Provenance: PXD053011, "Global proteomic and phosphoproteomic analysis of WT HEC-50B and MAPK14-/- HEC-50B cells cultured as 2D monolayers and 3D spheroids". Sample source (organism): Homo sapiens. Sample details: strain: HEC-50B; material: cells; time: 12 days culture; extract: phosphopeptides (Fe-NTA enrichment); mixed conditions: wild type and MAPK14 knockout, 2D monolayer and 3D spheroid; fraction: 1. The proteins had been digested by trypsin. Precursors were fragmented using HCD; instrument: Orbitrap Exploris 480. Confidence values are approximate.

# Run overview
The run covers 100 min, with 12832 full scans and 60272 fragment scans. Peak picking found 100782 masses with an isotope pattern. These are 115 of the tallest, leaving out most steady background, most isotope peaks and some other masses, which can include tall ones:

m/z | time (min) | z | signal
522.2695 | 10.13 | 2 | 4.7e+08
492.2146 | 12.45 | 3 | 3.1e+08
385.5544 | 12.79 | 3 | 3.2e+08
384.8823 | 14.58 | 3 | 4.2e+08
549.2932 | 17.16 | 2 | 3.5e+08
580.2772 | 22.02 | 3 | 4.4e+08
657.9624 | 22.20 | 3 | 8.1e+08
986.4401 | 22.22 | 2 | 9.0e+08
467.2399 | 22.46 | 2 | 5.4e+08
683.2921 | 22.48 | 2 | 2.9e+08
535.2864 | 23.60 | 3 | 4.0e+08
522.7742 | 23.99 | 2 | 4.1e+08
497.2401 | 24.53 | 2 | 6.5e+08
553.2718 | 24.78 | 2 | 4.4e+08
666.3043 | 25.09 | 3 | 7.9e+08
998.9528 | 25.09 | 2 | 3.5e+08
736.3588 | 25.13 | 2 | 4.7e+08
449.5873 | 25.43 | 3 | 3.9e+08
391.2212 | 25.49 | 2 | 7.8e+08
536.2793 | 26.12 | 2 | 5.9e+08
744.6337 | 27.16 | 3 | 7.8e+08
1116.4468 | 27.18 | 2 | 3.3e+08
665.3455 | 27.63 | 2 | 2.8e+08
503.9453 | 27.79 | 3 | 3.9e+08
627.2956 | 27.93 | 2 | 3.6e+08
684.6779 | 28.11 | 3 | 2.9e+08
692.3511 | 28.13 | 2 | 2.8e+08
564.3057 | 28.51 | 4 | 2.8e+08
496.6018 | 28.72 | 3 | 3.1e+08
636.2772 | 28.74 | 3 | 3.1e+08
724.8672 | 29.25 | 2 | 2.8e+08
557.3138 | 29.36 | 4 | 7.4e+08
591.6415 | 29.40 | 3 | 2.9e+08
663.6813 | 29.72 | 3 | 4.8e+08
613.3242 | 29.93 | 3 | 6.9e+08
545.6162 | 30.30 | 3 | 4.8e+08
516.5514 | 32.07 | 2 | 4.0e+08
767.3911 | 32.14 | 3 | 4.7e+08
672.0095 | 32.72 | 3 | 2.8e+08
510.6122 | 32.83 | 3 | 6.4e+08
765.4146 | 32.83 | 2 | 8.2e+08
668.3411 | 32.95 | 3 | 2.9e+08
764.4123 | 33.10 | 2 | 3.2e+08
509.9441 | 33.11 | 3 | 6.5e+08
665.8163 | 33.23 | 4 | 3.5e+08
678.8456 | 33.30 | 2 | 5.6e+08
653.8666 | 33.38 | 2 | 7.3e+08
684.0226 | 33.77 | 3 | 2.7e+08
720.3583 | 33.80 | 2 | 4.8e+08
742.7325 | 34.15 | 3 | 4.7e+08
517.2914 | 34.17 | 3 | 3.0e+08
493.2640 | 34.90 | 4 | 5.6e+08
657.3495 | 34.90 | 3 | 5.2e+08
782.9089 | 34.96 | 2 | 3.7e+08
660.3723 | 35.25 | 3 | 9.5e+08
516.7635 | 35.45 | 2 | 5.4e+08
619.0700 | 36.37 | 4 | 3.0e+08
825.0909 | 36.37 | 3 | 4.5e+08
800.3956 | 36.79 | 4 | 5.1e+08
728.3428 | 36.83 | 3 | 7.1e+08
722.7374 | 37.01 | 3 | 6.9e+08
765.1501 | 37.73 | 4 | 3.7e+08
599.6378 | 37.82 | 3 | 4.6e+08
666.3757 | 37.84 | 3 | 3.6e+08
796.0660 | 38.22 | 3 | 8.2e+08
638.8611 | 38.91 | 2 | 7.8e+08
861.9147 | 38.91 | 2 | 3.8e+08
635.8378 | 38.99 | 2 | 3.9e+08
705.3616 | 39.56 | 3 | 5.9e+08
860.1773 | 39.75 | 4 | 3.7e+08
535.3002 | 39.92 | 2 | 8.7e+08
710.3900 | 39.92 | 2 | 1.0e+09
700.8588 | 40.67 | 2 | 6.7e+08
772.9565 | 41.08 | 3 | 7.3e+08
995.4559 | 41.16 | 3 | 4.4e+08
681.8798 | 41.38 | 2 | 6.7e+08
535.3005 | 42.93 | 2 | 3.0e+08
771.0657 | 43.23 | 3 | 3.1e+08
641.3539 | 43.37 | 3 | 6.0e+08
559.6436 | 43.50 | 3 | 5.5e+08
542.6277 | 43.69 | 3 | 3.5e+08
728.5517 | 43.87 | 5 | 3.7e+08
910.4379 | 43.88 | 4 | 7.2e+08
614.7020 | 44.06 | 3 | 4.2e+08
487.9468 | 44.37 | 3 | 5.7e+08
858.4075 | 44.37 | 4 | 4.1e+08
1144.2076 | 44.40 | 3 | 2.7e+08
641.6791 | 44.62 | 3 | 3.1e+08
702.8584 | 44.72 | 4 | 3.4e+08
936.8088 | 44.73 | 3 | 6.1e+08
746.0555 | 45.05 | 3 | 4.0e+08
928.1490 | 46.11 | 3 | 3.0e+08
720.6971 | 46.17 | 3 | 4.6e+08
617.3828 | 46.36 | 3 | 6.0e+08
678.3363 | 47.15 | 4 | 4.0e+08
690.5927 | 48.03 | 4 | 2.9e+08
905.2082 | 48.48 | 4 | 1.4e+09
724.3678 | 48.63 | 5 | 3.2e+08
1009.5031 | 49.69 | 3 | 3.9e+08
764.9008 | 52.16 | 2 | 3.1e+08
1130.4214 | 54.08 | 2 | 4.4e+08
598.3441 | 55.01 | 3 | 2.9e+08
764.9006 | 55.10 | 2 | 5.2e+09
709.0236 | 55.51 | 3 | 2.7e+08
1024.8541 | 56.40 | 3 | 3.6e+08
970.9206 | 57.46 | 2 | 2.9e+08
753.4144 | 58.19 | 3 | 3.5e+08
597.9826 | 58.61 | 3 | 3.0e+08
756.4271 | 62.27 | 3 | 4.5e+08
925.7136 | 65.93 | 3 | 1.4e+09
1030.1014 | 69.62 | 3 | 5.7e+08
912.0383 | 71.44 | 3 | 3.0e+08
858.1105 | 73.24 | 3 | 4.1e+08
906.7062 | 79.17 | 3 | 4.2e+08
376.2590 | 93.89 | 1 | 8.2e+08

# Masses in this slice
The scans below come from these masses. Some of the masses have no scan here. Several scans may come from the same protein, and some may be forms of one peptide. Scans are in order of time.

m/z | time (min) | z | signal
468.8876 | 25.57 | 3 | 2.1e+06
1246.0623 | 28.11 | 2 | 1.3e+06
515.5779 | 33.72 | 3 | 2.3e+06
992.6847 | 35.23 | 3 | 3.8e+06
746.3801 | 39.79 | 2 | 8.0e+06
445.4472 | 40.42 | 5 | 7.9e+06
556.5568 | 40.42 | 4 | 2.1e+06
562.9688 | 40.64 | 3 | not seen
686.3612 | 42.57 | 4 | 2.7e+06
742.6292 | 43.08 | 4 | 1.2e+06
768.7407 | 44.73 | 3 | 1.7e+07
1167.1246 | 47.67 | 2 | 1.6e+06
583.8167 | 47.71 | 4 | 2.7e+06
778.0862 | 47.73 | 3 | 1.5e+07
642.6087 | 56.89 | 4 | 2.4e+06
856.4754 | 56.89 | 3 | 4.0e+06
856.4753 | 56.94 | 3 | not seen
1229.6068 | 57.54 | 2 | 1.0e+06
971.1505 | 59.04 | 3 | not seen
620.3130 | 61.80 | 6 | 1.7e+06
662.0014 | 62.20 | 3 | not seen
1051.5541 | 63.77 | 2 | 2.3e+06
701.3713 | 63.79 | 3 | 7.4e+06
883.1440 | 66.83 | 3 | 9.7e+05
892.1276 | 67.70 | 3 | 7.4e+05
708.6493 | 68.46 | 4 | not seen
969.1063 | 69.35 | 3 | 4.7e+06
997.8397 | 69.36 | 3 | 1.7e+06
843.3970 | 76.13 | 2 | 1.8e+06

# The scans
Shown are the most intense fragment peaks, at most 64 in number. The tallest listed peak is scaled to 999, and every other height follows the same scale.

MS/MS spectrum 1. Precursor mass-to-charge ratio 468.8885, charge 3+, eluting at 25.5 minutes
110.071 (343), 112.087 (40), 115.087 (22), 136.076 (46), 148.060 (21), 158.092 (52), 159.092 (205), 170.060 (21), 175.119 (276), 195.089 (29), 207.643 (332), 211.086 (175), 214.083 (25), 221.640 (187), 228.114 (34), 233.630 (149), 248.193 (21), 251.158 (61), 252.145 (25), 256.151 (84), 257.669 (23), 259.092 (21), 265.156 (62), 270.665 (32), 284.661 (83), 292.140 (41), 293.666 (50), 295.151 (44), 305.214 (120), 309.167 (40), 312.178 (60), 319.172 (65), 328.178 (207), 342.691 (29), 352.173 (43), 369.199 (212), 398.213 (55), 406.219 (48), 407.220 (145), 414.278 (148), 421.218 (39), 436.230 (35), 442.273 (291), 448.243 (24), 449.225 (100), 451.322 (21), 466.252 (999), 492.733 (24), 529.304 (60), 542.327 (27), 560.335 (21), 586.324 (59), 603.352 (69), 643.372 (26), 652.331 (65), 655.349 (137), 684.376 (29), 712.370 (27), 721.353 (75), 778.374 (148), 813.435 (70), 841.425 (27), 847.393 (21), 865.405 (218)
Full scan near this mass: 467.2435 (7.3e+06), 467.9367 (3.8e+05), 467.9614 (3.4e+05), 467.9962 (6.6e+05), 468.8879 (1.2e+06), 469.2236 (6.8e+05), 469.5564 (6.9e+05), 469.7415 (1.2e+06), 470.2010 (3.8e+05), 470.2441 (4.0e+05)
Rank 1: (+304.21)-HSGS(+79.97)WPGHR
How sure: 99%
Interpreted peaks: 175.119: y1; 312.178: y2; 369.199: y3; 466.252: y4; 233.630: y4(2+); 652.331: y5; 442.273: b1; 221.640: b1(2+); 529.304: b2; 265.156: b2(2+); 586.324: b3; 293.666: b3(2+); 158.092: y1-NH3; 295.151: y2-NH3; 352.173: y3-NH3; 448.243: y4-H2O; 449.225: y4-NH3; 721.353: y6-H3PO4; 778.374: y7-H3PO4; 865.405: y8-H3PO4; 256.151: b2-H2O(2+); 284.661: b3-H2O(2+); 655.349: b4-H3PO4; 328.178: b4-H3PO4(2+); 841.425: b5-H3PO4; 421.218: b5-H3PO4(2+); 414.278: a1; 436.230: prec-H3PO4(3+); 195.089: int. GH; 292.140: int. PGH; 110.071: H immonium; 112.087: R-NH3 immonium; 159.092: W immonium; 305.214: whole tag

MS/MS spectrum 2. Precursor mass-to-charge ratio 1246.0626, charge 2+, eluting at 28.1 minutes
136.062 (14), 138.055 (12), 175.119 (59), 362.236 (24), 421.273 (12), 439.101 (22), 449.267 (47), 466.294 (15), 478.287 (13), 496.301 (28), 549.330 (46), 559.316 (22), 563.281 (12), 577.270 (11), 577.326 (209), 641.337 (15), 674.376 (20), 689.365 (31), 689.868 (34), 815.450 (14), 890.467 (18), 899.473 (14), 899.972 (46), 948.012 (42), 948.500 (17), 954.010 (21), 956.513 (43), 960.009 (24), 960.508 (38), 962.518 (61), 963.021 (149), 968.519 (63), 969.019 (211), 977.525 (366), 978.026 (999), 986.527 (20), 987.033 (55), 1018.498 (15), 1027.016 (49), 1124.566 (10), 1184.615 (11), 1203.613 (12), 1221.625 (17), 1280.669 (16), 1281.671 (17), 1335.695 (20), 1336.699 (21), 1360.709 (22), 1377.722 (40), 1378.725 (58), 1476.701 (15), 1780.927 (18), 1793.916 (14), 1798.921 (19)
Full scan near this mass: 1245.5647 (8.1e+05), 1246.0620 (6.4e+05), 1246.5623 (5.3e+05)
Rank 1: no reliable match

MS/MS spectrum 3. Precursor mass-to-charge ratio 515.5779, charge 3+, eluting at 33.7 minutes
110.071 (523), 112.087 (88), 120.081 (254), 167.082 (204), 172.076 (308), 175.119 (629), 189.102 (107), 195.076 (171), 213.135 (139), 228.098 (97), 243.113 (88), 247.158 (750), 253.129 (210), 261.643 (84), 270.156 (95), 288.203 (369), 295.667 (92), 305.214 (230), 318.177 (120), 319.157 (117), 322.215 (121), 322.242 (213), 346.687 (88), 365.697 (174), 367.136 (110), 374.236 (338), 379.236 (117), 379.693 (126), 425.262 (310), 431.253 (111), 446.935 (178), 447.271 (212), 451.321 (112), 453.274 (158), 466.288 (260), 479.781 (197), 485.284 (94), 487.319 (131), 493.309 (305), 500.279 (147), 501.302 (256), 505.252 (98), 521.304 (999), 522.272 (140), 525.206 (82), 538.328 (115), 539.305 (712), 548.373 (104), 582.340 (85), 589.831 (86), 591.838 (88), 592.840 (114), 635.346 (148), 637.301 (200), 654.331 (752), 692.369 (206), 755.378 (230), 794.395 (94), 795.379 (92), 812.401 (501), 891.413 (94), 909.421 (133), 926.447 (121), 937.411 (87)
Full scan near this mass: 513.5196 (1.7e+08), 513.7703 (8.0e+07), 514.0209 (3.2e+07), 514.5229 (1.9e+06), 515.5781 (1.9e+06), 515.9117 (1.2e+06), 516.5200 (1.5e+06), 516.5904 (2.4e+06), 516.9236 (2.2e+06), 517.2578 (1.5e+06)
Rank 1: (+304.21)-S(+79.97)FNGTDNHIR
How sure: 99%
Interpreted peaks: 175.119: y1; 288.203: y2; 425.262: y3; 213.135: y3(2+); 539.305: y4; 270.156: y4(2+); 654.331: y5; 755.378: y6; 812.401: y7; 926.447: y8; 261.643: y4-NH3(2+); 637.301: y5-NH3; 319.157: y5-NH3(2+); 794.395: y7-H2O; 795.379: y7-NH3; 909.421: y8-NH3; 521.304: b2-H3PO4; 635.346: b3-H3PO4; 692.369: b4-H3PO4; 367.136: int. DNH; 110.071: H immonium; 112.087: R-NH3 immonium; 120.081: F immonium; 305.214: whole tag

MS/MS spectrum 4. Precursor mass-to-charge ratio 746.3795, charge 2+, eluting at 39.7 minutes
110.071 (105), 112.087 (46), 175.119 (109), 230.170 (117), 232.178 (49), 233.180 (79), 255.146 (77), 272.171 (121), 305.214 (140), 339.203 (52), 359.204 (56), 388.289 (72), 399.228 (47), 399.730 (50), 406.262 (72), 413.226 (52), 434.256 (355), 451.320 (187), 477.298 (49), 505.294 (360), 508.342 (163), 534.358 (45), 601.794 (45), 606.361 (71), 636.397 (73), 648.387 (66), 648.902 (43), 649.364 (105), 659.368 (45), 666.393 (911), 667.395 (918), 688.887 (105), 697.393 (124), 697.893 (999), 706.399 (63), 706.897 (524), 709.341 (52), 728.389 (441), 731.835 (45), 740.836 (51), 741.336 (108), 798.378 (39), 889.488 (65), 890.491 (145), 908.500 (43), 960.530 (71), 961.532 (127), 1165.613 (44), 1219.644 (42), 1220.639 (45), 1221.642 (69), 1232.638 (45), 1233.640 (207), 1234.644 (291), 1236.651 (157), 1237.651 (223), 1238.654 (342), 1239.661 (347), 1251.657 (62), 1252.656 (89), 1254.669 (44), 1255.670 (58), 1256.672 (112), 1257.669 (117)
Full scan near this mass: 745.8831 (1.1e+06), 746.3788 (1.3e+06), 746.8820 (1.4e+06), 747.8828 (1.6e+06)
Rank 1: (+304.21)-EAPGS(+79.97)PPLSPR
How sure: 99%
Interpreted peaks: 175.119: y1; 272.171: y2; 359.204: y3; 666.393: y6; 434.256: b1; 505.294: b2; 659.368: b4; 255.146: y2-NH3; 648.387: y6-H2O; 649.364: y6-NH3; 889.488: y9-H3PO4; 960.530: y10-H3PO4; 728.389: b5-H3PO4; 406.262: a1; 477.298: a2; 697.393: prec-H3PO4(2+); 112.087: R-NH3 immonium; 305.214: whole tag

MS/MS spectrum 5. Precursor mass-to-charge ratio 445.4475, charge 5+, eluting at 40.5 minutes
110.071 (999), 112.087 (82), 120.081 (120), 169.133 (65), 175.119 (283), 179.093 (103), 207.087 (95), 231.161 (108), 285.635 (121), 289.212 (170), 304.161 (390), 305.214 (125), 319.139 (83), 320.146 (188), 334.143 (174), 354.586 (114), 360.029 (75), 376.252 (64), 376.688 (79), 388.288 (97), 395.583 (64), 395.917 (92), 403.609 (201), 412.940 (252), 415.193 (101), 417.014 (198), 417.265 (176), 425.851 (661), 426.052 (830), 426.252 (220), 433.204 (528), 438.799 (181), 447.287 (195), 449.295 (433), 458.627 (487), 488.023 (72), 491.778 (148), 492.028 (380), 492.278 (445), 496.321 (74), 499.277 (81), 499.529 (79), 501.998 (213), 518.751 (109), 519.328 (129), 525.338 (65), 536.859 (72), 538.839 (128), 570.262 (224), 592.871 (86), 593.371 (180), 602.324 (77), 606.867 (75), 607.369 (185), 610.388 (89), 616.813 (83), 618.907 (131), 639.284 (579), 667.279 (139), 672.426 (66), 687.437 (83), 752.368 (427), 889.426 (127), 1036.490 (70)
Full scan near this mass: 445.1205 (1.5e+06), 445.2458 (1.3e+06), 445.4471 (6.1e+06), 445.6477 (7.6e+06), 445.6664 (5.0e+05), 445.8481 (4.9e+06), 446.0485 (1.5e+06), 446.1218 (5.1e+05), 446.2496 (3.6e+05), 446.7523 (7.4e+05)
Rank 1: (+304.21)-RK(+304.21)PVFHLS(+79.97)HEER
How sure: 99%
Interpreted peaks: 175.119: y1; 304.161: y2; 433.204: y3; 570.262: y4; 285.635: y4(2+); 231.161: b1(2+); 618.907: b5(2+); 412.940: b5(3+); 687.437: b6(2+); 458.627: b6(3+); 496.321: b7(3+); 415.193: y3-H2O; 639.284: y5-H3PO4; 320.146: y5-H3PO4(2+); 752.368: y6-H3PO4; 376.688: y6-H3PO4(2+); 889.426: y7-H3PO4; 1036.490: y8-H3PO4; 518.751: y8-H3PO4(2+); 616.813: y10-H3PO4(2+); 438.799: b2-NH3(2+); 536.859: b4-NH3(2+); 610.388: b5-NH3(2+); 425.851: prec-H3PO4(5+); 110.071: H immonium; 112.087: R-NH3 immonium; 120.081: F immonium; 305.214: whole tag; 426.052: prec-H3PO4(5+) M+1; 426.252: prec-H3PO4(5+) M+2

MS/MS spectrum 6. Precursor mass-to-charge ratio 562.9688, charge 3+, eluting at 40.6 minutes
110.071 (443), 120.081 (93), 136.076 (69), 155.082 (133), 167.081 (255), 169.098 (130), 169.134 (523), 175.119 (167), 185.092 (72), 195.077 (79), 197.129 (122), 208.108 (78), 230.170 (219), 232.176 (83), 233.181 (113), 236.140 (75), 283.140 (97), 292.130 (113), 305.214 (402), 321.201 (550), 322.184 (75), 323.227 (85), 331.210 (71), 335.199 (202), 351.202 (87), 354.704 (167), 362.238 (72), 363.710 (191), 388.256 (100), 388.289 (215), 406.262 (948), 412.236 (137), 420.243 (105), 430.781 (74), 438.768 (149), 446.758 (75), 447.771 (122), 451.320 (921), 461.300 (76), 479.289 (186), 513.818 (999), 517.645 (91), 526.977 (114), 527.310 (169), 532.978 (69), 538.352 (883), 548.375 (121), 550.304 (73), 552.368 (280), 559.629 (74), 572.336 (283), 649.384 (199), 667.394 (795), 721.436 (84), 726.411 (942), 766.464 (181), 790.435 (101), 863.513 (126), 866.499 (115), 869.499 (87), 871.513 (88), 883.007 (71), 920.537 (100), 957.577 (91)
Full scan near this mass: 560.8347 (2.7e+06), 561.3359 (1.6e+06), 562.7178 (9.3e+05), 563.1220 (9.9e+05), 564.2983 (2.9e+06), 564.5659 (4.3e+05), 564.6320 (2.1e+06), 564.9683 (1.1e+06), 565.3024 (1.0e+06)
Rank 1: (+304.21)-TPS(+79.97)PGPVESK(+304.21)
How sure: 98%
Interpreted peaks: 451.320: y1; 538.352: y2; 667.394: y3; 766.464: y4; 863.513: y5; 920.537: y6; 406.262: b1; 649.384: y3-H2O; 572.336: b3-H3PO4; 726.411: b5-H3PO4; 351.202: int. PGPV; 305.214: whole tag

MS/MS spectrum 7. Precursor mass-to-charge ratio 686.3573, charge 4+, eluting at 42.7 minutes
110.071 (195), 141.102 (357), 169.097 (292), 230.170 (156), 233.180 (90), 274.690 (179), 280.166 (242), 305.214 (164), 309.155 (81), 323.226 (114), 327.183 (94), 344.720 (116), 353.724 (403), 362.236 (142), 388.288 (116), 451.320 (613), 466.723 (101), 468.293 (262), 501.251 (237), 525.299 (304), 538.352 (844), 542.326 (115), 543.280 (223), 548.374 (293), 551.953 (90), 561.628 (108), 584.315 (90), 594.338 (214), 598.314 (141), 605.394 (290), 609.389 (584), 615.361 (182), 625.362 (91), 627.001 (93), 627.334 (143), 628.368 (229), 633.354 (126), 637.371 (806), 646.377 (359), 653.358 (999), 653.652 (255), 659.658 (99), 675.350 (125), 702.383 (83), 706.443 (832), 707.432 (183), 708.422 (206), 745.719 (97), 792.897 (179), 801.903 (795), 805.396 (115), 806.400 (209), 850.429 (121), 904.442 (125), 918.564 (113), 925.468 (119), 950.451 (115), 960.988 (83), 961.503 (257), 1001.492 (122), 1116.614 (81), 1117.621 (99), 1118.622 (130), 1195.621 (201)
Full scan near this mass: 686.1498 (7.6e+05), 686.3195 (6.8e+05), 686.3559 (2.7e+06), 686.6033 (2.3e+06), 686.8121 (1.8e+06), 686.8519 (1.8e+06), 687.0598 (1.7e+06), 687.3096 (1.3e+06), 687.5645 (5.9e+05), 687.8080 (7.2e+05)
Rank 1: (+304.21)-GYQPPNPHPGPSS(+79.97)PPAAPASK(+304.21)
How sure: 80%
Other possibilities: (+304.21)-GYQPPNPHPGPS(+79.97)SPPAAPASK(+304.21), 20%
Localization is not certain.
Interpreted peaks for the leading candidate: 451.320: y1; 538.352: y2; 609.389: y3; 706.443: y4; 353.724: y4(2+); 362.236: b1; 525.299: b2; 653.358: b3; 961.503: b6; 1195.621: b8; 598.314: b8(2+); 675.350: b10(2+); 344.720: y4-H2O(2+); 801.903: b13-H3PO4(2+); 850.429: b14-H3PO4(2+); 625.362: a3; 141.102: int. PA-CO; 169.097: int. PA; 309.155: int. PPN; 110.071: H immonium; 305.214: whole tag

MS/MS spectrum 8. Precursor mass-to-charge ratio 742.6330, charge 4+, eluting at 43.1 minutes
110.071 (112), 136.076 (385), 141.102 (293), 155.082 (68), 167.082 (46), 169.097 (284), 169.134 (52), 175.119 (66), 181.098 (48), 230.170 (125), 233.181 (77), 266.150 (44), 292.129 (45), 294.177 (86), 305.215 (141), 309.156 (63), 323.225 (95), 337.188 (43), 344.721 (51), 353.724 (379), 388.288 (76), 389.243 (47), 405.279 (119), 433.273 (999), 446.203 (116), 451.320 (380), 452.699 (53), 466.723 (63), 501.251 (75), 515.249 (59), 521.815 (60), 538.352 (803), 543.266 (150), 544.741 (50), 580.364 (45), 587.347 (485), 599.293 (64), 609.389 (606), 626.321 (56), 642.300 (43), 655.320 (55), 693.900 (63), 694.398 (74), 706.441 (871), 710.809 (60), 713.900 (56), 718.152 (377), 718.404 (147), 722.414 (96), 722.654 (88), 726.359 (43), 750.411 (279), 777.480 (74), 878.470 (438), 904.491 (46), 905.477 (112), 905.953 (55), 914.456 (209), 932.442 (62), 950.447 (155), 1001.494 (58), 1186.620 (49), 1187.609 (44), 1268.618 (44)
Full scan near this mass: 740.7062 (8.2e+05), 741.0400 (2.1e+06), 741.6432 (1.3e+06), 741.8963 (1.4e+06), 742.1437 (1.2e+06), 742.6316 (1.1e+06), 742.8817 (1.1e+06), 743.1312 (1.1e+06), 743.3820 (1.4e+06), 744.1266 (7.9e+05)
Rank 1: (+304.21)-QPGYQPPNPHPGPSS(+79.97)PPAAPASK(+304.21)
How sure: 70%
Other possibilities: (+304.21)-QPGYQPPNPHPGPS(+79.97)SPPAAPASK(+304.21), 25%
Localization is not certain.
Interpreted peaks for the leading candidate: 451.320: y1; 538.352: y2; 609.389: y3; 706.441: y4; 353.724: y4(2+); 777.480: y5; 389.243: y5(2+); 521.815: y8(2+); 433.273: b1; 587.347: b3; 750.411: b4; 878.470: b5; 1186.620: b8; 344.721: y4-H2O(2+); 914.456: b15-H3PO4(2+); 405.279: a1; 722.414: a4; 141.102: int. PA-CO; 155.082: int. PG; 169.097: int. PA; 266.150: int. PPA; 292.129: int. YQ; 309.156: int. PPN; 337.188: int. PPAA; 446.203: int. PGYQ; 543.266: int. PPNPH; 110.071: H immonium; 136.076: Y immonium; 305.215: whole tag

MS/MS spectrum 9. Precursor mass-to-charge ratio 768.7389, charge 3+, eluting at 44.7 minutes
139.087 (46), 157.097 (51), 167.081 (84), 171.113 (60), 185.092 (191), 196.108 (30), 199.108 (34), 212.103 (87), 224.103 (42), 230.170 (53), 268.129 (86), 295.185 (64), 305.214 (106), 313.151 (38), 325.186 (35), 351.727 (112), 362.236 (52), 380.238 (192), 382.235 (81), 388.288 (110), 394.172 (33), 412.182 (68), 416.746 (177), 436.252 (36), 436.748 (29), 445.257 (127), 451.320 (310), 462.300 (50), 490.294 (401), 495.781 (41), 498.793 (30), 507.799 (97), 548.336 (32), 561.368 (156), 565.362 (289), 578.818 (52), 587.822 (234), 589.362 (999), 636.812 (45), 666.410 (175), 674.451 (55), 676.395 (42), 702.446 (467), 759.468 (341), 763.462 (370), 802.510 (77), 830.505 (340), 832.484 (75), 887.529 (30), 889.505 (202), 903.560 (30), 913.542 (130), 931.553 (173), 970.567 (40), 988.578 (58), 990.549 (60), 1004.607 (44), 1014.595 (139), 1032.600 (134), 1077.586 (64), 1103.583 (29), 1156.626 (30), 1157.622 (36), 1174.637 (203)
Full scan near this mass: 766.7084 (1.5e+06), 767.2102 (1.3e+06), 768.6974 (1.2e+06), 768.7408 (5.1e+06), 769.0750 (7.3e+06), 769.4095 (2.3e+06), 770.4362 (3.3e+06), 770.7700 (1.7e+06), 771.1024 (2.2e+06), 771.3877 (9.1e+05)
Rank 1: (+304.21)-GQVIGATTPSTGS(+79.97)PTNK(+304.21)
How sure: 99%
Interpreted peaks: 451.320: y1; 565.362: y2; 666.410: y3; 763.462: y4; 382.235: y4(2+); 636.812: y9(2+); 362.236: b1; 490.294: b2; 589.362: b3; 702.446: b4; 759.468: b5; 830.505: b6; 931.553: b7; 1032.600: b8; 548.336: y2-NH3; 832.484: y5-H3PO4; 416.746: y5-H3PO4(2+); 889.505: y6-H3PO4; 445.257: y6-H3PO4(2+); 990.549: y7-H3PO4; 495.781: y7-H3PO4(2+); 1077.586: y8-H3PO4; 1174.637: y9-H3PO4; 587.822: y9-H3PO4(2+); 913.542: b7-H2O; 1014.595: b8-H2O; 462.300: a2; 561.368: a3; 674.451: a4; 802.510: a6; 903.560: a7; 1004.607: a8; 157.097: int. PS-CO; 167.081: int. PS-H2O; 171.113: int. IG; 185.092: int. PS; 199.108: int. TP; 313.151: int. PTN; 305.214: whole tag

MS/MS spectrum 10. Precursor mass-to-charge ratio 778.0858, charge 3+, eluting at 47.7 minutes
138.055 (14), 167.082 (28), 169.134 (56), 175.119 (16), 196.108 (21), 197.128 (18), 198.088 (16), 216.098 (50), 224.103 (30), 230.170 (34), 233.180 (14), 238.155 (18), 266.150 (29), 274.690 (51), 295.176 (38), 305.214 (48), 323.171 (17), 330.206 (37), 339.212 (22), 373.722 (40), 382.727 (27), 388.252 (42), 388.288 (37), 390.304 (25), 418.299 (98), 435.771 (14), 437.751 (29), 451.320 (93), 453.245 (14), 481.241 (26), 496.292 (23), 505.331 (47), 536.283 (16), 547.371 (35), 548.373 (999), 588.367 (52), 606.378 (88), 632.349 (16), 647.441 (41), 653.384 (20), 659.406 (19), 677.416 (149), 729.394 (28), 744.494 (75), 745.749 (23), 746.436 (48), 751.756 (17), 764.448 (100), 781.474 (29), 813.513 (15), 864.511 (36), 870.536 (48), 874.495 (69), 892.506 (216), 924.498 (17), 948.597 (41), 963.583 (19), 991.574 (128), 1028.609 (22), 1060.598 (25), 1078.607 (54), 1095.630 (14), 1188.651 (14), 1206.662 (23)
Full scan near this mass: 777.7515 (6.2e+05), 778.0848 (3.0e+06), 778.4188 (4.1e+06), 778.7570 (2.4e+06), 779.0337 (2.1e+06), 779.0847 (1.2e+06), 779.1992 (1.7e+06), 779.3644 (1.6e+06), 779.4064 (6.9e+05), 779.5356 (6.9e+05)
Rank 1: (+304.21)-ISTASQVSQGTGS(+79.97)PVPK(+304.21)
How sure: 99%
Interpreted peaks: 451.320: y1; 548.373: y2; 274.690: y2(2+); 647.441: y3; 744.494: y4; 418.299: b1; 505.331: b2; 606.378: b3; 677.416: b4; 764.448: b5; 892.506: b6; 991.574: b7; 1078.607: b8; 1206.662: b9; 813.513: y5-H3PO4; 870.536: y6-H3PO4; 435.771: y6-H3PO4(2+); 1028.609: y8-H3PO4; 588.367: b3-H2O; 659.406: b4-H2O; 746.436: b5-H2O; 874.495: b6-H2O; 1060.598: b8-H2O; 1188.651: b9-H2O; 390.304: a1; 864.511: a6; 963.583: a7; 169.134: int. PV-CO; 197.128: int. PV; 198.088: int. SQ-H2O; 216.098: int. SQ; 305.214: whole tag

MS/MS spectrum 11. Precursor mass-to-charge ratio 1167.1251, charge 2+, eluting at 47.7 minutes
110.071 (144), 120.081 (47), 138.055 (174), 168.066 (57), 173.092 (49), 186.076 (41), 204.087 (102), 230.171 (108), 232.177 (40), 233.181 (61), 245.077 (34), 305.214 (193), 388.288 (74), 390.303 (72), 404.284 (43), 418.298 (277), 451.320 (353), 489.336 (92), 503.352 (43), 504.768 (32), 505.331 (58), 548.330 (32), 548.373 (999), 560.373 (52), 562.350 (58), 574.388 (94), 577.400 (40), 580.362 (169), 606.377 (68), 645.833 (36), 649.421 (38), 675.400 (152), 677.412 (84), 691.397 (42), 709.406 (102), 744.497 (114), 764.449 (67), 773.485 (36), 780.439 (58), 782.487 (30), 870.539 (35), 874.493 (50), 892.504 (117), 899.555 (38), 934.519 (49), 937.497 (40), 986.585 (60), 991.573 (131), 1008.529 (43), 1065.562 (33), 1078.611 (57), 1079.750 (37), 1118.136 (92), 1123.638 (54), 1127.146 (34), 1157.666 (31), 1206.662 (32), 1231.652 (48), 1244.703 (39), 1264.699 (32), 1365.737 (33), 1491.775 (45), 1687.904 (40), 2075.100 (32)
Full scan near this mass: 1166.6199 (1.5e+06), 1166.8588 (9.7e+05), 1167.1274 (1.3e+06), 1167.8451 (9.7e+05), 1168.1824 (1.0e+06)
Rank 1: (+304.21)-ISTASQVSQGTGS(+79.97)PVPK(+304.21) isolated at M+1
How sure: 90%
Other possibilities: (+304.21)-ISTASQVSQGT(+79.97)GSPVPK(+304.21) isolated at M+1, 5%
Localization is not certain.
Interpreted peaks for the leading candidate: 451.320: y1; 548.373: y2; 744.497: y4; 418.298: b1; 505.331: b2; 606.377: b3; 677.412: b4; 764.449: b5; 892.504: b6; 991.573: b7; 1078.611: b8; 1206.662: b9; 870.539: y6-H3PO4; 874.493: b6-H2O; 390.303: a1; 649.421: a4; 173.092: int. TA; 305.214: whole tag

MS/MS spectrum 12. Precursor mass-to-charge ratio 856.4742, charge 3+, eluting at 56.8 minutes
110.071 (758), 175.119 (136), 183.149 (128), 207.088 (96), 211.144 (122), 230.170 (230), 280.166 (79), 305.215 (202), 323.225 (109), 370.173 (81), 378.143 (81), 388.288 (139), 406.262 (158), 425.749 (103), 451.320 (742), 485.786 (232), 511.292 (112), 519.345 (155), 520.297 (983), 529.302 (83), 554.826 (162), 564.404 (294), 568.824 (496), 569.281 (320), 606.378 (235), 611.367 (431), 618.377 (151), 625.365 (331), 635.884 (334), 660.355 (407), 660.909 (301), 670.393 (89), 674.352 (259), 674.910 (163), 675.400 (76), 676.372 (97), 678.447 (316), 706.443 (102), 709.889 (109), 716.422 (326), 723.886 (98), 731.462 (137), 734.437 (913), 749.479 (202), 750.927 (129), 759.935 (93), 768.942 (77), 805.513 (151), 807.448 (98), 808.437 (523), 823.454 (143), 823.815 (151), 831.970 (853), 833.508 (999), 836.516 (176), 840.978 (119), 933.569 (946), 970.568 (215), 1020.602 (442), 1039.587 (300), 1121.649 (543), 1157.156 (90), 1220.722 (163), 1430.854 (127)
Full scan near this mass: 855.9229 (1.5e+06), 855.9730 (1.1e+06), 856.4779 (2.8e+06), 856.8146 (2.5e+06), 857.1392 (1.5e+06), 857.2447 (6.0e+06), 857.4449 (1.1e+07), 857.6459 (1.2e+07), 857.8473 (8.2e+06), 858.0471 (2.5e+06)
Rank 1: (+304.21)-TLSQVHS(+79.97)PLVTSPSANLK(+304.21)
How sure: 99%
Interpreted peaks: 451.320: y1; 564.404: y2; 678.447: y3; 749.479: y4; 836.516: y5; 933.569: y6; 1020.602: y7; 1121.649: y8; 1220.722: y9; 1430.854: y11; 406.262: b1; 519.345: b2; 606.378: b3; 734.437: b4; 833.508: b5; 970.568: b6; 485.786: b6(2+); 569.281: b7(2+); 674.352: b9(2+); 723.886: b10(2+); 716.422: b4-H2O; 1039.587: b7-H3PO4; 520.297: b7-H3PO4(2+); 568.824: b8-H3PO4(2+); 625.365: b9-H3PO4(2+); 768.942: b12-H3PO4(2+); 706.443: a4; 805.513: a5; 823.815: prec-H3PO4(3+); 183.149: int. PL-CO; 211.144: int. PL; 370.173: int. PSAN; 378.143: int. S(+79.97)PL; 110.071: H immonium; 305.215: whole tag

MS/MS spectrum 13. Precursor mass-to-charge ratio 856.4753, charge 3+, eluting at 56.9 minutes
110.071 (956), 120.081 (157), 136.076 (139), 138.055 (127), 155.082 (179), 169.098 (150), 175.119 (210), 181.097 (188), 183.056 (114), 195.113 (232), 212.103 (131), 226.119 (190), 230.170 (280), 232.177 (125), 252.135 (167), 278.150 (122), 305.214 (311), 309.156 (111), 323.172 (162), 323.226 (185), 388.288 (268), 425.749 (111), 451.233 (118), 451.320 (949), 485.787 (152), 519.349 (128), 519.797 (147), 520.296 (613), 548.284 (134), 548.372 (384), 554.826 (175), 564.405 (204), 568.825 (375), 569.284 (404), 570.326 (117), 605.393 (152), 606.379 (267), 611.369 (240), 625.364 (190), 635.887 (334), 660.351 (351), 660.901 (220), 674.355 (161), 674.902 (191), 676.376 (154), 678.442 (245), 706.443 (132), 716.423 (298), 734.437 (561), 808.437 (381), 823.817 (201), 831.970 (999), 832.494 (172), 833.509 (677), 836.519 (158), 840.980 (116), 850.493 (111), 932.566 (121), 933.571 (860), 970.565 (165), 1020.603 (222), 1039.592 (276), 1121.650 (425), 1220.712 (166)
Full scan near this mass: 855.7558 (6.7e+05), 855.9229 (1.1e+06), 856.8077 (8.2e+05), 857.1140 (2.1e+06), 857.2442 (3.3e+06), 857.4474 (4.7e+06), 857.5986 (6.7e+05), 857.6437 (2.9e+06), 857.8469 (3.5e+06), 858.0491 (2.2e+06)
Same precursor as scan 12 and at about the same time. Shared peaks include scan 12's y1, y2, y3, y5, y6, y7, y8 and y9.
Rank 1: (+304.21)-TLSQVHS(+79.97)PLVTSPSANLK(+304.21)
How sure: 99%
Interpreted peaks: 451.320: y1; 564.405: y2; 678.442: y3; 836.519: y5; 933.571: y6; 1020.603: y7; 1121.650: y8; 1220.712: y9; 519.349: b2; 606.379: b3; 734.437: b4; 833.509: b5; 970.565: b6; 485.787: b6(2+); 569.284: b7(2+); 674.355: b9(2+); 716.423: b4-H2O; 1039.592: b7-H3PO4; 520.296: b7-H3PO4(2+); 568.825: b8-H3PO4(2+); 625.364: b9-H3PO4(2+); 674.902: b10-H3PO4(2+); 706.443: a4; 823.817: prec-H3PO4(3+); 110.071: H immonium; 305.214: whole tag

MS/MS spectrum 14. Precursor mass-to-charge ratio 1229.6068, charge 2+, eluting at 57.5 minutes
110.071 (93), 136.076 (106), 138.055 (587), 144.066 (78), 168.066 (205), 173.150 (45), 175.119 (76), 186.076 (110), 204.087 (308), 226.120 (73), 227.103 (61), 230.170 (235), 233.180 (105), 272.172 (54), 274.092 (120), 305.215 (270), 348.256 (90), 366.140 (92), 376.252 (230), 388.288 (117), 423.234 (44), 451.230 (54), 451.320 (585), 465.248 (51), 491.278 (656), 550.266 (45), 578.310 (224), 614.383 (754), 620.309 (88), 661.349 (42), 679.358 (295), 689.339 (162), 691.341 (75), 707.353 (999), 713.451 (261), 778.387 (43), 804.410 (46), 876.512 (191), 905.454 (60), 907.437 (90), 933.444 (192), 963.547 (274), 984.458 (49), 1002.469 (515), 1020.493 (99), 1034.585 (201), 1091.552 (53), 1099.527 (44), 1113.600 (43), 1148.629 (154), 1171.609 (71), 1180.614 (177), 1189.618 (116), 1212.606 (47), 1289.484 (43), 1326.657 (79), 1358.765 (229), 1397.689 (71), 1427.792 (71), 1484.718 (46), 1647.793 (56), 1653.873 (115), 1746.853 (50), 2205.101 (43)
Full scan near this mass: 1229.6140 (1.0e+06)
Rank 1: (+304.21)-ADSEPES(+79.97)PLNASYVYK(+304.21)
How sure: 99%
Interpreted peaks: 451.320: y1; 614.383: y2; 713.451: y3; 876.512: y4; 963.547: y5; 1034.585: y6; 1148.629: y7; 1358.765: y9; 376.252: b1; 491.278: b2; 578.310: b3; 707.353: b4; 804.410: b5; 933.444: b6; 1427.792: y10-H3PO4; 1653.873: y12-H3PO4; 689.339: b4-H2O; 1002.469: b7-H3PO4; 1099.527: b8-H3PO4; 1212.606: b9-H3PO4; 1326.657: b10-H3PO4; 1397.689: b11-H3PO4; 1484.718: b12-H3PO4; 1647.793: b13-H3PO4; 1746.853: b14-H3PO4; 348.256: a1; 679.358: a4; 905.454: a6; 1180.614: prec-H3PO4(2+); 227.103: int. EP; 136.076: Y immonium; 305.215: whole tag

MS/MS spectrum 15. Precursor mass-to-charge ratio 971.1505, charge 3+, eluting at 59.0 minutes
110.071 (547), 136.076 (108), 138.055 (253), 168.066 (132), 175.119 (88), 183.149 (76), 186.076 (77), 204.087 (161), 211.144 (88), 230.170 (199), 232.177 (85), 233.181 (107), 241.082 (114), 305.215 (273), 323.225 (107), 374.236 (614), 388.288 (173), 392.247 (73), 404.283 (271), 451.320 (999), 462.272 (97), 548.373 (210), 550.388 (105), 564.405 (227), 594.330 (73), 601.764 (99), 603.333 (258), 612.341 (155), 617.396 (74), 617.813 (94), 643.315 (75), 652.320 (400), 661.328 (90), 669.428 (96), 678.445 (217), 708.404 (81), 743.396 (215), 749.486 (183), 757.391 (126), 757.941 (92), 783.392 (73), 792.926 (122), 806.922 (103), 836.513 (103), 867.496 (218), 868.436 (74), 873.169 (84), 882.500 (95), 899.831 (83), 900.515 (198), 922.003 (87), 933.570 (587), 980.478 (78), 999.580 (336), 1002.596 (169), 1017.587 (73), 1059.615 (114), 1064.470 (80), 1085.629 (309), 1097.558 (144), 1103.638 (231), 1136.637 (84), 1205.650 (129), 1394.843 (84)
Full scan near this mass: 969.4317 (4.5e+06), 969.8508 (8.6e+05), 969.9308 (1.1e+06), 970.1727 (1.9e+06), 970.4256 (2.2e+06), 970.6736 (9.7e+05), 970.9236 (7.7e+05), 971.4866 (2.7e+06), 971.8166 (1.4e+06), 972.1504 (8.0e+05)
Compared with scan 13, the neutral mass is about 344.03 Da heavier. The peaks in common include that scan's y1, y2, y3, y5 and y6.
Rank 1: (+304.21)-S(+79.97)PTLSQVHS(+79.97)PLVTS(+79.97)PSANLK(+304.21)
How sure: 80%
Other possibilities: (+304.21)-SPT(+79.97)LSQVHS(+79.97)PLVTS(+79.97)PSANLK(+304.21), 15%
Localization is not certain.
Interpreted peaks for the leading candidate: 451.320: y1; 564.405: y2; 678.445: y3; 749.486: y4; 836.513: y5; 933.570: y6; 783.392: b4; 1097.558: b7; 617.813: b8(2+); 1002.596: y7-H3PO4; 1103.638: y8-H3PO4; 900.515: b6-H3PO4; 980.478: b6-H2O; 999.580: b7-H3PO4; 1136.637: b8-H3PO4; 652.320: b9-H3PO4(2+); 757.391: b11-H3PO4(2+); 806.922: b12-H3PO4(2+); 183.149: int. PL-CO; 211.144: int. PL; 110.071: H immonium; 305.215: whole tag

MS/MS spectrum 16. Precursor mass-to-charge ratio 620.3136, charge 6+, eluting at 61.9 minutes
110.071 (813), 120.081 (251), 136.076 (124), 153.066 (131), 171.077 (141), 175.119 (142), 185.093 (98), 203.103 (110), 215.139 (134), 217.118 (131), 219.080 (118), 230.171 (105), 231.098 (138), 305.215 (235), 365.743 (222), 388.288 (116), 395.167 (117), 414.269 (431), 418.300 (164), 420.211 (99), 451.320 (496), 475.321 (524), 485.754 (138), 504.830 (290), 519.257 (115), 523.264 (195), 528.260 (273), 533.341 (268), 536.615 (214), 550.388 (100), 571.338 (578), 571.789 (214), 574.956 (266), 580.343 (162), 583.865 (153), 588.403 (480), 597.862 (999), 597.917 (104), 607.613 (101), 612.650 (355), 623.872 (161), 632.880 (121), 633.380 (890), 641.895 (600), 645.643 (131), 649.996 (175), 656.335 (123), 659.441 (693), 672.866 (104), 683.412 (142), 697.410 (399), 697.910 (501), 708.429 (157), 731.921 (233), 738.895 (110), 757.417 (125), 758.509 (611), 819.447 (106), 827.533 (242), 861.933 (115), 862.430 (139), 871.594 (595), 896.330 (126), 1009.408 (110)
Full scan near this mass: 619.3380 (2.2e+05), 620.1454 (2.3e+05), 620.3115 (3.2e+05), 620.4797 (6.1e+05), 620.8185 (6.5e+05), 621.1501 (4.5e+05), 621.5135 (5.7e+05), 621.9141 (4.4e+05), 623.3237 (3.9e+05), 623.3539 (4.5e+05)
Rank 1: (+304.21)-LGLAVIHGEAQC(+57.02)TELDM(+15.99)DDGRHSPPM(+15.99)VK(+304.21)
How sure: 90%
Interpreted peaks: 451.320: y1; 550.388: y2; 418.300: b1; 475.321: b2; 588.403: b3; 659.441: b4; 758.509: b5; 871.594: b6; 504.830: b7(2+); 533.341: b8(2+); 597.862: b9(2+); 633.380: b10(2+); 827.533: y5-CH4SO; 185.093: int. SP; 203.103: int. TE-CO; 231.098: int. TE; 395.167: int. HGEA; 110.071: H immonium; 305.215: whole tag

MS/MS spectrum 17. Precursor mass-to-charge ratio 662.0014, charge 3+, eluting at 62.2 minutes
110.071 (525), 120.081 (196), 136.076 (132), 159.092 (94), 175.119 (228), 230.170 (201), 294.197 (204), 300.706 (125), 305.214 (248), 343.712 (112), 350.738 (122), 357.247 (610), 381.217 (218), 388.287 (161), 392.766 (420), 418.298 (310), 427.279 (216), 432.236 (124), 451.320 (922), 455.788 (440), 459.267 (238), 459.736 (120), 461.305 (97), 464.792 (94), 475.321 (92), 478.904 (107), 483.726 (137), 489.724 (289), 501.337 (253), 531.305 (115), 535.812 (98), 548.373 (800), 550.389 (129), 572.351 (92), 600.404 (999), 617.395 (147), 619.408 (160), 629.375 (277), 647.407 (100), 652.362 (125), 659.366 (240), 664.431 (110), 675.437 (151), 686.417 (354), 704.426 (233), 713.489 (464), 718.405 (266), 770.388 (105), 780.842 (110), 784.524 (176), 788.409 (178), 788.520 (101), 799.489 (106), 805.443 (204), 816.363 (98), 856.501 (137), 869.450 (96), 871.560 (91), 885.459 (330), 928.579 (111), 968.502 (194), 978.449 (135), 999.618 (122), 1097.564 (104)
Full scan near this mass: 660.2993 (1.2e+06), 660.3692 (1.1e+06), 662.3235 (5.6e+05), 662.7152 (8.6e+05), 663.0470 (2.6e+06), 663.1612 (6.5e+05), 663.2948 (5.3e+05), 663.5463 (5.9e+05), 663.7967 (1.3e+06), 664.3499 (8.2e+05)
Rank 1: (+304.21)-LGQDSLT(+79.97)PEQVAWR
How sure: 98%
Interpreted peaks: 175.119: y1; 432.236: y3; 531.305: y4; 659.366: y5; 788.409: y6; 885.459: y7; 418.298: b1; 475.321: b2; 718.405: b4; 805.443: b5; 770.388: y6-H2O; 968.502: y8-H3PO4; 159.092: W immonium; 305.214: whole tag

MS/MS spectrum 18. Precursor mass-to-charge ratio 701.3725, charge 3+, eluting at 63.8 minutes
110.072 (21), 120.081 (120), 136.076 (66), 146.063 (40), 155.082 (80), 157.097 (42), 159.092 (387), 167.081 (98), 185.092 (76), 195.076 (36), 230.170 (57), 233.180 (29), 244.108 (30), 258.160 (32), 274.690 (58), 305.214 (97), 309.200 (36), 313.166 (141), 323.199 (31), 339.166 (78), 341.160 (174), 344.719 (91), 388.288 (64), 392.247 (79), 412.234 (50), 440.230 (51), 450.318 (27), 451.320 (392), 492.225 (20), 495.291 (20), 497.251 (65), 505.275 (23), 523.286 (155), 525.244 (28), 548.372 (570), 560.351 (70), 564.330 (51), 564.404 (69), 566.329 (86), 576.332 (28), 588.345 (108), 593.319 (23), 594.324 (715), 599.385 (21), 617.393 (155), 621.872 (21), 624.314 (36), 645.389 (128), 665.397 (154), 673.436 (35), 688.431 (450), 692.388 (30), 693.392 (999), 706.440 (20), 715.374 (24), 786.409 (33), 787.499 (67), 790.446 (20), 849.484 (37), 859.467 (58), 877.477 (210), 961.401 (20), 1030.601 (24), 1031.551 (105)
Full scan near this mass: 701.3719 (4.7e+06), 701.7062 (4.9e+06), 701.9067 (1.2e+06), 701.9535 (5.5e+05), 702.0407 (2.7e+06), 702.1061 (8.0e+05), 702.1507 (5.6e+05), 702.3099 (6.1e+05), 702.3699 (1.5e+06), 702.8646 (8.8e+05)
Rank 1: (+304.21)-SMAVPSPGWVAS(+79.97)PK(+304.21)
How sure: 99%
Interpreted peaks: 451.320: y1; 548.372: y2; 274.690: y2(2+); 715.374: y3; 786.409: y4; 392.247: b1; 523.286: b2; 594.324: b3; 693.392: b4; 790.446: b5; 877.477: b6; 1031.551: b8; 617.393: y3-H3PO4; 309.200: y3-H3PO4(2+); 688.431: y4-H3PO4; 344.719: y4-H3PO4(2+); 787.499: y5-H3PO4; 1030.601: y7-H3PO4; 564.330: y8-H3PO4(2+); 505.275: b2-H2O; 859.467: b6-H2O; 495.291: a2; 566.329: a3; 665.397: a4; 849.484: a6; 155.082: int. PG; 157.097: int. PS-CO; 167.081: int. PS-H2O; 185.092: int. PS; 244.108: int. GW; 339.166: int. PSPG; 341.160: int. PGW; 440.230: int. PGWV; 525.244: int. PSPGW; 624.314: int. PSPGWV; 159.092: W immonium; 305.214: whole tag

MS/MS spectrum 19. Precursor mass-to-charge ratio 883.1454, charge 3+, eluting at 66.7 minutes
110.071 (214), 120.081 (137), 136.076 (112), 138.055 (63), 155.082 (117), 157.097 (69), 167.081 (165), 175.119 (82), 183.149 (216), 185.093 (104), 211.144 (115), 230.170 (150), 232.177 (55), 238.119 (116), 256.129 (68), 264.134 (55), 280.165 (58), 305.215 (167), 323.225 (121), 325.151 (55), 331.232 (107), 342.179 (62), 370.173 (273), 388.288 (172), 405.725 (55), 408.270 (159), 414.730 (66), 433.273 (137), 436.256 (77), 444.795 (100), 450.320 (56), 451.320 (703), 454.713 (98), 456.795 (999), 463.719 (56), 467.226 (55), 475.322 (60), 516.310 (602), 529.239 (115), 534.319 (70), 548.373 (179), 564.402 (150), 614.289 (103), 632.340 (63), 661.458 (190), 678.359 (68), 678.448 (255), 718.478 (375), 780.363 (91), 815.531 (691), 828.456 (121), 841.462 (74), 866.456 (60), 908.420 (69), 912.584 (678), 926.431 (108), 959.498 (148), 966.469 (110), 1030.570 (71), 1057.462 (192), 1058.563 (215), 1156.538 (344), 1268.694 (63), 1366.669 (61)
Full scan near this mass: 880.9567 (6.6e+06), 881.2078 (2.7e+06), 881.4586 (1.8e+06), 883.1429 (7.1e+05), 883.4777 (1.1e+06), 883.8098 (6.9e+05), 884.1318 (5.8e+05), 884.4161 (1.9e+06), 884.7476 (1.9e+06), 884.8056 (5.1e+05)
Rank 1: (+304.21)-QT(+79.97)PSQMVPLPSANPPGPLK(+304.21)
How sure: 98%
Interpreted peaks: 451.320: y1; 564.402: y2; 661.458: y3; 331.232: y3(2+); 718.478: y4; 815.531: y5; 408.270: y5(2+); 912.584: y6; 456.795: y6(2+); 433.273: b1; 614.289: b2; 926.431: b5; 1057.462: b6; 1156.538: b7; 1366.669: b9; 516.310: b2-H3PO4; 780.363: b4-H2O; 828.456: b5-H3PO4; 908.420: b5-H2O; 959.498: b6-H3PO4; 1058.563: b7-H3PO4; 1268.694: b9-H3PO4; 155.082: int. PG; 157.097: int. PS-CO; 167.081: int. PS-H2O; 183.149: int. PL-CO; 185.093: int. PS; 211.144: int. PL; 238.119: int. PSA-H2O; 256.129: int. PSA; 370.173: int. PSAN; 467.226: int. PSANP; 305.215: whole tag

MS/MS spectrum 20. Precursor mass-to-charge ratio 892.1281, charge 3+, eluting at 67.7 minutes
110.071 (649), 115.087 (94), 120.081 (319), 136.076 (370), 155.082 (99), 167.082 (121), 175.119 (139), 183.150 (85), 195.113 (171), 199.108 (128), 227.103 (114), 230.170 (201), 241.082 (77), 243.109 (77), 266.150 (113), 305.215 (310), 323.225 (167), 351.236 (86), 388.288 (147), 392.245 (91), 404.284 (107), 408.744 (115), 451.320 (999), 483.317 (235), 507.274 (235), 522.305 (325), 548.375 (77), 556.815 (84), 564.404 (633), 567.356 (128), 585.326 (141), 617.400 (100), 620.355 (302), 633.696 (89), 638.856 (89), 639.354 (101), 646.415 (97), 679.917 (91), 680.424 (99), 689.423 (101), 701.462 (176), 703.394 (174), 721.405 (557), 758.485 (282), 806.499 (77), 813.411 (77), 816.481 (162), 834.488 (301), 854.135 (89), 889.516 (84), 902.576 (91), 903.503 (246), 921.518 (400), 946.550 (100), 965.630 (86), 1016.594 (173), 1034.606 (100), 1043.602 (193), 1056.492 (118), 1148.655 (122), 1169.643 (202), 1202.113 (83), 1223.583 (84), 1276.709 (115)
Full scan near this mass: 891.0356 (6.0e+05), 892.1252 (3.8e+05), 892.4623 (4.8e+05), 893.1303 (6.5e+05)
Rank 1: (+304.21)-SDLTISINQMGS(+79.97)PGMGHLK(+304.21)
How sure: 99%
Interpreted peaks: 451.320: y1; 564.404: y2; 701.462: y3; 351.236: y3(2+); 758.485: y4; 889.516: y5; 946.550: y6; 1043.602: y7; 522.305: y7(2+); 392.245: b1; 507.274: b2; 620.355: b3; 721.405: b4; 834.488: b5; 921.518: b6; 1034.606: b7; 1148.655: b8; 1276.709: b9; 556.815: y8-H3PO4(2+); 1169.643: y9-H3PO4; 585.326: y9-H3PO4(2+); 703.394: b4-H2O; 816.481: b5-H2O; 903.503: b6-H2O; 1016.594: b7-H2O; 806.499: a5; 155.082: int. PG; 243.109: int. NQ; 110.071: H immonium; 305.215: whole tag

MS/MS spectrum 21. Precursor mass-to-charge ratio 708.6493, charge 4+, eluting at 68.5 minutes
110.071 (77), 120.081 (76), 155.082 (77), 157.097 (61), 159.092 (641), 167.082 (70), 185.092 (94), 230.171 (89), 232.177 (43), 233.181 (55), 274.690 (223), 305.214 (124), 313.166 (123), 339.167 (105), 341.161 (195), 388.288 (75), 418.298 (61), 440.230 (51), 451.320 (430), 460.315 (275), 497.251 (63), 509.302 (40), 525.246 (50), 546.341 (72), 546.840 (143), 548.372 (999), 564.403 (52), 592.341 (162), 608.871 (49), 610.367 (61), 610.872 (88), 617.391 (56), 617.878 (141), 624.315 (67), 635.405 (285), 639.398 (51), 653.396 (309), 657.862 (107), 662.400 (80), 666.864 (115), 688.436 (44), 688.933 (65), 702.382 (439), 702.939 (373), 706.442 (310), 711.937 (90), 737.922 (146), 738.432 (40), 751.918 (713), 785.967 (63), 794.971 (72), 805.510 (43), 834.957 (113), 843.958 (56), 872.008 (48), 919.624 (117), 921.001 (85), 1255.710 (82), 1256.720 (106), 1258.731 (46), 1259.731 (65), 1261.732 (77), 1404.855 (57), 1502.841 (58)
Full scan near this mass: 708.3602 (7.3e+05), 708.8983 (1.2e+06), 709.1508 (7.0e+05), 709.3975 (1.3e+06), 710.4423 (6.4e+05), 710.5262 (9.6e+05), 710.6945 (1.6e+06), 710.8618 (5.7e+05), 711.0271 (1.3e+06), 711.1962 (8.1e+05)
Compared with scan 18, the neutral mass is about 729.47 Da heavier. Shared peaks include scan 18's y1, y2 and y2(2+).
Rank 1: (+304.21)-LK(+304.21)S(+79.97)PSMAVPSPGWVASPK(+304.21)
How sure: 99%
Interpreted peaks: 451.320: y1; 548.372: y2; 274.690: y2(2+); 635.405: y3; 706.442: y4; 805.510: y5; 418.298: b1; 509.302: b3(2+); 666.864: b6(2+); 702.382: b7(2+); 1502.841: b8; 751.918: b8(2+); 843.958: b10(2+); 921.001: b12(2+); 617.391: y3-H2O; 688.436: y4-H2O; 919.624: b3-H3PO4; 460.315: b3-H3PO4(2+); 592.341: b5-H2O(2+); 617.878: b6-H3PO4(2+); 657.862: b6-H2O(2+); 653.396: b7-H3PO4(2+); 1404.855: b8-H3PO4; 794.971: b10-H3PO4(2+); 834.957: b10-H2O(2+); 872.008: b12-H3PO4(2+); 155.082: int. PG; 157.097: int. PS-CO; 167.082: int. PS-H2O; 185.092: int. PS; 339.167: int. PSPG; 341.161: int. PGW; 440.230: int. PGWV; 525.246: int. PSPGW; 624.315: int. PSPGWV; 159.092: W immonium; 305.214: whole tag

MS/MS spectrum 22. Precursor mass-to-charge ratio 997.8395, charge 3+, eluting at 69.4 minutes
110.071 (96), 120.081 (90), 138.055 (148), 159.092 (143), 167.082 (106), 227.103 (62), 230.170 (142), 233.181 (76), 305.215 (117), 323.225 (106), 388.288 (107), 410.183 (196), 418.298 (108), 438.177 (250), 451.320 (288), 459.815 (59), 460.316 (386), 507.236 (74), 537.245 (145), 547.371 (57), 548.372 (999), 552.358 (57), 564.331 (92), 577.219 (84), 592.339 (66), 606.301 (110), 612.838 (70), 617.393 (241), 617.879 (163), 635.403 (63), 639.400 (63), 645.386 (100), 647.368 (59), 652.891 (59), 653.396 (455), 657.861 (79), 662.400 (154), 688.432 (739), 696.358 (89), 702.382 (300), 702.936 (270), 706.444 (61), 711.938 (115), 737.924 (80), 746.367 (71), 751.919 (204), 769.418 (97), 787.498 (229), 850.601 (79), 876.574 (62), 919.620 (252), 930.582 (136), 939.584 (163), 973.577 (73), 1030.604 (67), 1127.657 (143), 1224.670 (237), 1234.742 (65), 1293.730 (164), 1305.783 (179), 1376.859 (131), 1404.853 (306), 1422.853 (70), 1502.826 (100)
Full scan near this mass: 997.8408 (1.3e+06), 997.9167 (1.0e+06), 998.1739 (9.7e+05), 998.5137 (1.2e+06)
Rank 1: no peptide assigned

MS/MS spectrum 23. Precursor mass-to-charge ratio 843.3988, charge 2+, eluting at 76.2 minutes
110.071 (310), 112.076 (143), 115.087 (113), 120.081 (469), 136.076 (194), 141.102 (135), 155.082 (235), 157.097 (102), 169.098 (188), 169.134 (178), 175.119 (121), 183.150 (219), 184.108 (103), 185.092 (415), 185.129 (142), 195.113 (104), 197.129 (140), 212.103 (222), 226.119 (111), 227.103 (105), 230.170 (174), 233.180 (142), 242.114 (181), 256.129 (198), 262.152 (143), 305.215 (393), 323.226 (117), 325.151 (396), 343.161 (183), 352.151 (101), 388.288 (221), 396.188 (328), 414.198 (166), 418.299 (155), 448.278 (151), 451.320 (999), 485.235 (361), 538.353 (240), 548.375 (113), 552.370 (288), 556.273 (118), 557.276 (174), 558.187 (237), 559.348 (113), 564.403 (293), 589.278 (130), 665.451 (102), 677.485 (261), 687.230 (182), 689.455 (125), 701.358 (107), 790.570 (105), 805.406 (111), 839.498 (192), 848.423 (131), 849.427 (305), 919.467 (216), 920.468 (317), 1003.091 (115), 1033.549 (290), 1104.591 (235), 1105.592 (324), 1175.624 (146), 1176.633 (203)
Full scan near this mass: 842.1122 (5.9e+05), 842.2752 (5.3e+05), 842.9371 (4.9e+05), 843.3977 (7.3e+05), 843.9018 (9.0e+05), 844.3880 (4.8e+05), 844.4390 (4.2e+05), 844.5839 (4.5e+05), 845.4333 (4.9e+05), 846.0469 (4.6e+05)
Rank 1: (+42.01)-AAGTAAALAFLS(+79.97)QESR
How sure: 95%
Interpreted peaks: 175.119: y1; 262.152: y2; 185.092: b2; 242.114: b3; 343.161: b4; 414.198: b5; 485.235: b6; 556.273: b7; 701.358: y6-H3PO4; 848.423: y7-H3PO4; 919.467: y8-H3PO4; 325.151: b4-H2O; 396.188: b5-H2O; 157.097: a2; 120.081: F immonium

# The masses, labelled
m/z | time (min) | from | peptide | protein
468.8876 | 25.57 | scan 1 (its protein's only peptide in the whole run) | (+304.21)-HSGS(+79.97)WPGHR | JCAD (rests on one peptide)
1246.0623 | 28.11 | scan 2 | no label | -
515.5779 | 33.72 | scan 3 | (+304.21)-S(+79.97)FNGTDNHIR | FAM83B
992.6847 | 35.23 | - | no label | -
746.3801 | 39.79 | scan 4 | (+304.21)-EAPGS(+79.97)PPLSPR | BCL9L
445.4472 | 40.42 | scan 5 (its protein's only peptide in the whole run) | (+304.21)-RK(+304.21)PVFHLS(+79.97)HEER | XPR1 (rests on one peptide)
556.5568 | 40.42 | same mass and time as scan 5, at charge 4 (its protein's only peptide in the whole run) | (+304.21)-RK(+304.21)PVFHLS(+79.97)HEER | XPR1 (rests on one peptide)
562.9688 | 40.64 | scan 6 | (+304.21)-TPS(+79.97)PGPVESK(+304.21) | FAM83B
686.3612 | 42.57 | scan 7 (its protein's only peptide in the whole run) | (+304.21)-GYQPPNPHPGPSS(+79.97)PPAAPASK(+304.21) (site uncertain) | RPP25 (rests on one peptide)
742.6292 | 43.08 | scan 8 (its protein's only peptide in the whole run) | (+304.21)-QPGYQPPNPHPGPSS(+79.97)PPAAPASK(+304.21) (site uncertain) | RPP25 (rests on one peptide)
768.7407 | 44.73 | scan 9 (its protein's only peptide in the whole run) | (+304.21)-GQVIGATTPSTGS(+79.97)PTNK(+304.21) | YEATS2 (rests on one peptide)
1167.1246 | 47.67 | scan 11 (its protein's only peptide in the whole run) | (+304.21)-ISTASQVSQGTGS(+79.97)PVPK(+304.21) isolated at M+1 (site uncertain) | YEATS2 (rests on one peptide)
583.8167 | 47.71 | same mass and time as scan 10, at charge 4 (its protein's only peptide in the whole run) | (+304.21)-ISTASQVSQGTGS(+79.97)PVPK(+304.21) | YEATS2 (rests on one peptide)
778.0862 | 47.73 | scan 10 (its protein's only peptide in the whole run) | (+304.21)-ISTASQVSQGTGS(+79.97)PVPK(+304.21) | YEATS2 (rests on one peptide)
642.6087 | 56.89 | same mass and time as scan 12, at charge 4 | (+304.21)-TLSQVHS(+79.97)PLVTSPSANLK(+304.21) | BCL9L
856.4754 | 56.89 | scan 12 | (+304.21)-TLSQVHS(+79.97)PLVTSPSANLK(+304.21) | BCL9L
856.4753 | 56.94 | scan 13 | (+304.21)-TLSQVHS(+79.97)PLVTSPSANLK(+304.21) | BCL9L
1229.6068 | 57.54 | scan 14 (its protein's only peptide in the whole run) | (+304.21)-ADSEPES(+79.97)PLNASYVYK(+304.21) | DDX59 (rests on one peptide)
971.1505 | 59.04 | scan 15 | (+304.21)-S(+79.97)PTLSQVHS(+79.97)PLVTS(+79.97)PSANLK(+304.21) (site uncertain) | BCL9L
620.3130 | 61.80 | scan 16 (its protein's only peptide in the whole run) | (+304.21)-LGLAVIHGEAQC(+57.02)TELDM(+15.99)DDGRHSPPM(+15.99)VK(+304.21) | PRPSAP1 (rests on one peptide)
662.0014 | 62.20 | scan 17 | (+304.21)-LGQDSLT(+79.97)PEQVAWR | BCL9L
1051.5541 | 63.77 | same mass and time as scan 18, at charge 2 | (+304.21)-SMAVPSPGWVAS(+79.97)PK(+304.21) | BCL9L
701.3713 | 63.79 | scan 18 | (+304.21)-SMAVPSPGWVAS(+79.97)PK(+304.21) | BCL9L
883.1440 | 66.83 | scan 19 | (+304.21)-QT(+79.97)PSQMVPLPSANPPGPLK(+304.21) | BCL9L
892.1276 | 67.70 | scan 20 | (+304.21)-SDLTISINQMGS(+79.97)PGMGHLK(+304.21) | BCL9L
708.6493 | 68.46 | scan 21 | (+304.21)-LK(+304.21)S(+79.97)PSMAVPSPGWVASPK(+304.21) | BCL9L
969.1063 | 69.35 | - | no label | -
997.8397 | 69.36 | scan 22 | no label | -
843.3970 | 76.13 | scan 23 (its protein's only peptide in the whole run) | (+42.01)-AAGTAAALAFLS(+79.97)QESR | NPM3 (rests on one peptide)

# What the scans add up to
- Scans 3 and 6: 2 peptides of Protein FAM83B (FAM83B, Q5T0W9). These scans cover residues 466-475 and 867-876 of its 1011 residues.
- Scans 4, 12, 13, 15, 17, 18, 19, 20 and 21: 8 peptides of B-cell CLL/lymphoma 9-like protein (BCL9L, Q86UU0). These scans cover residues 17-27, 508-521, 915-953, 956-974 and 995-1012 of its 1499 residues.
- Scans 7 and 8: 2 peptides of Ribonuclease P protein subunit p25 (RPP25, Q9BUL9). These scans cover residues 148-170 of its 199 residues.
- Scans 9, 10 and 11: 2 peptides of YEATS domain-containing protein 2 (YEATS2, Q9ULM3). These scans cover residues 507-540 of its 1422 residues.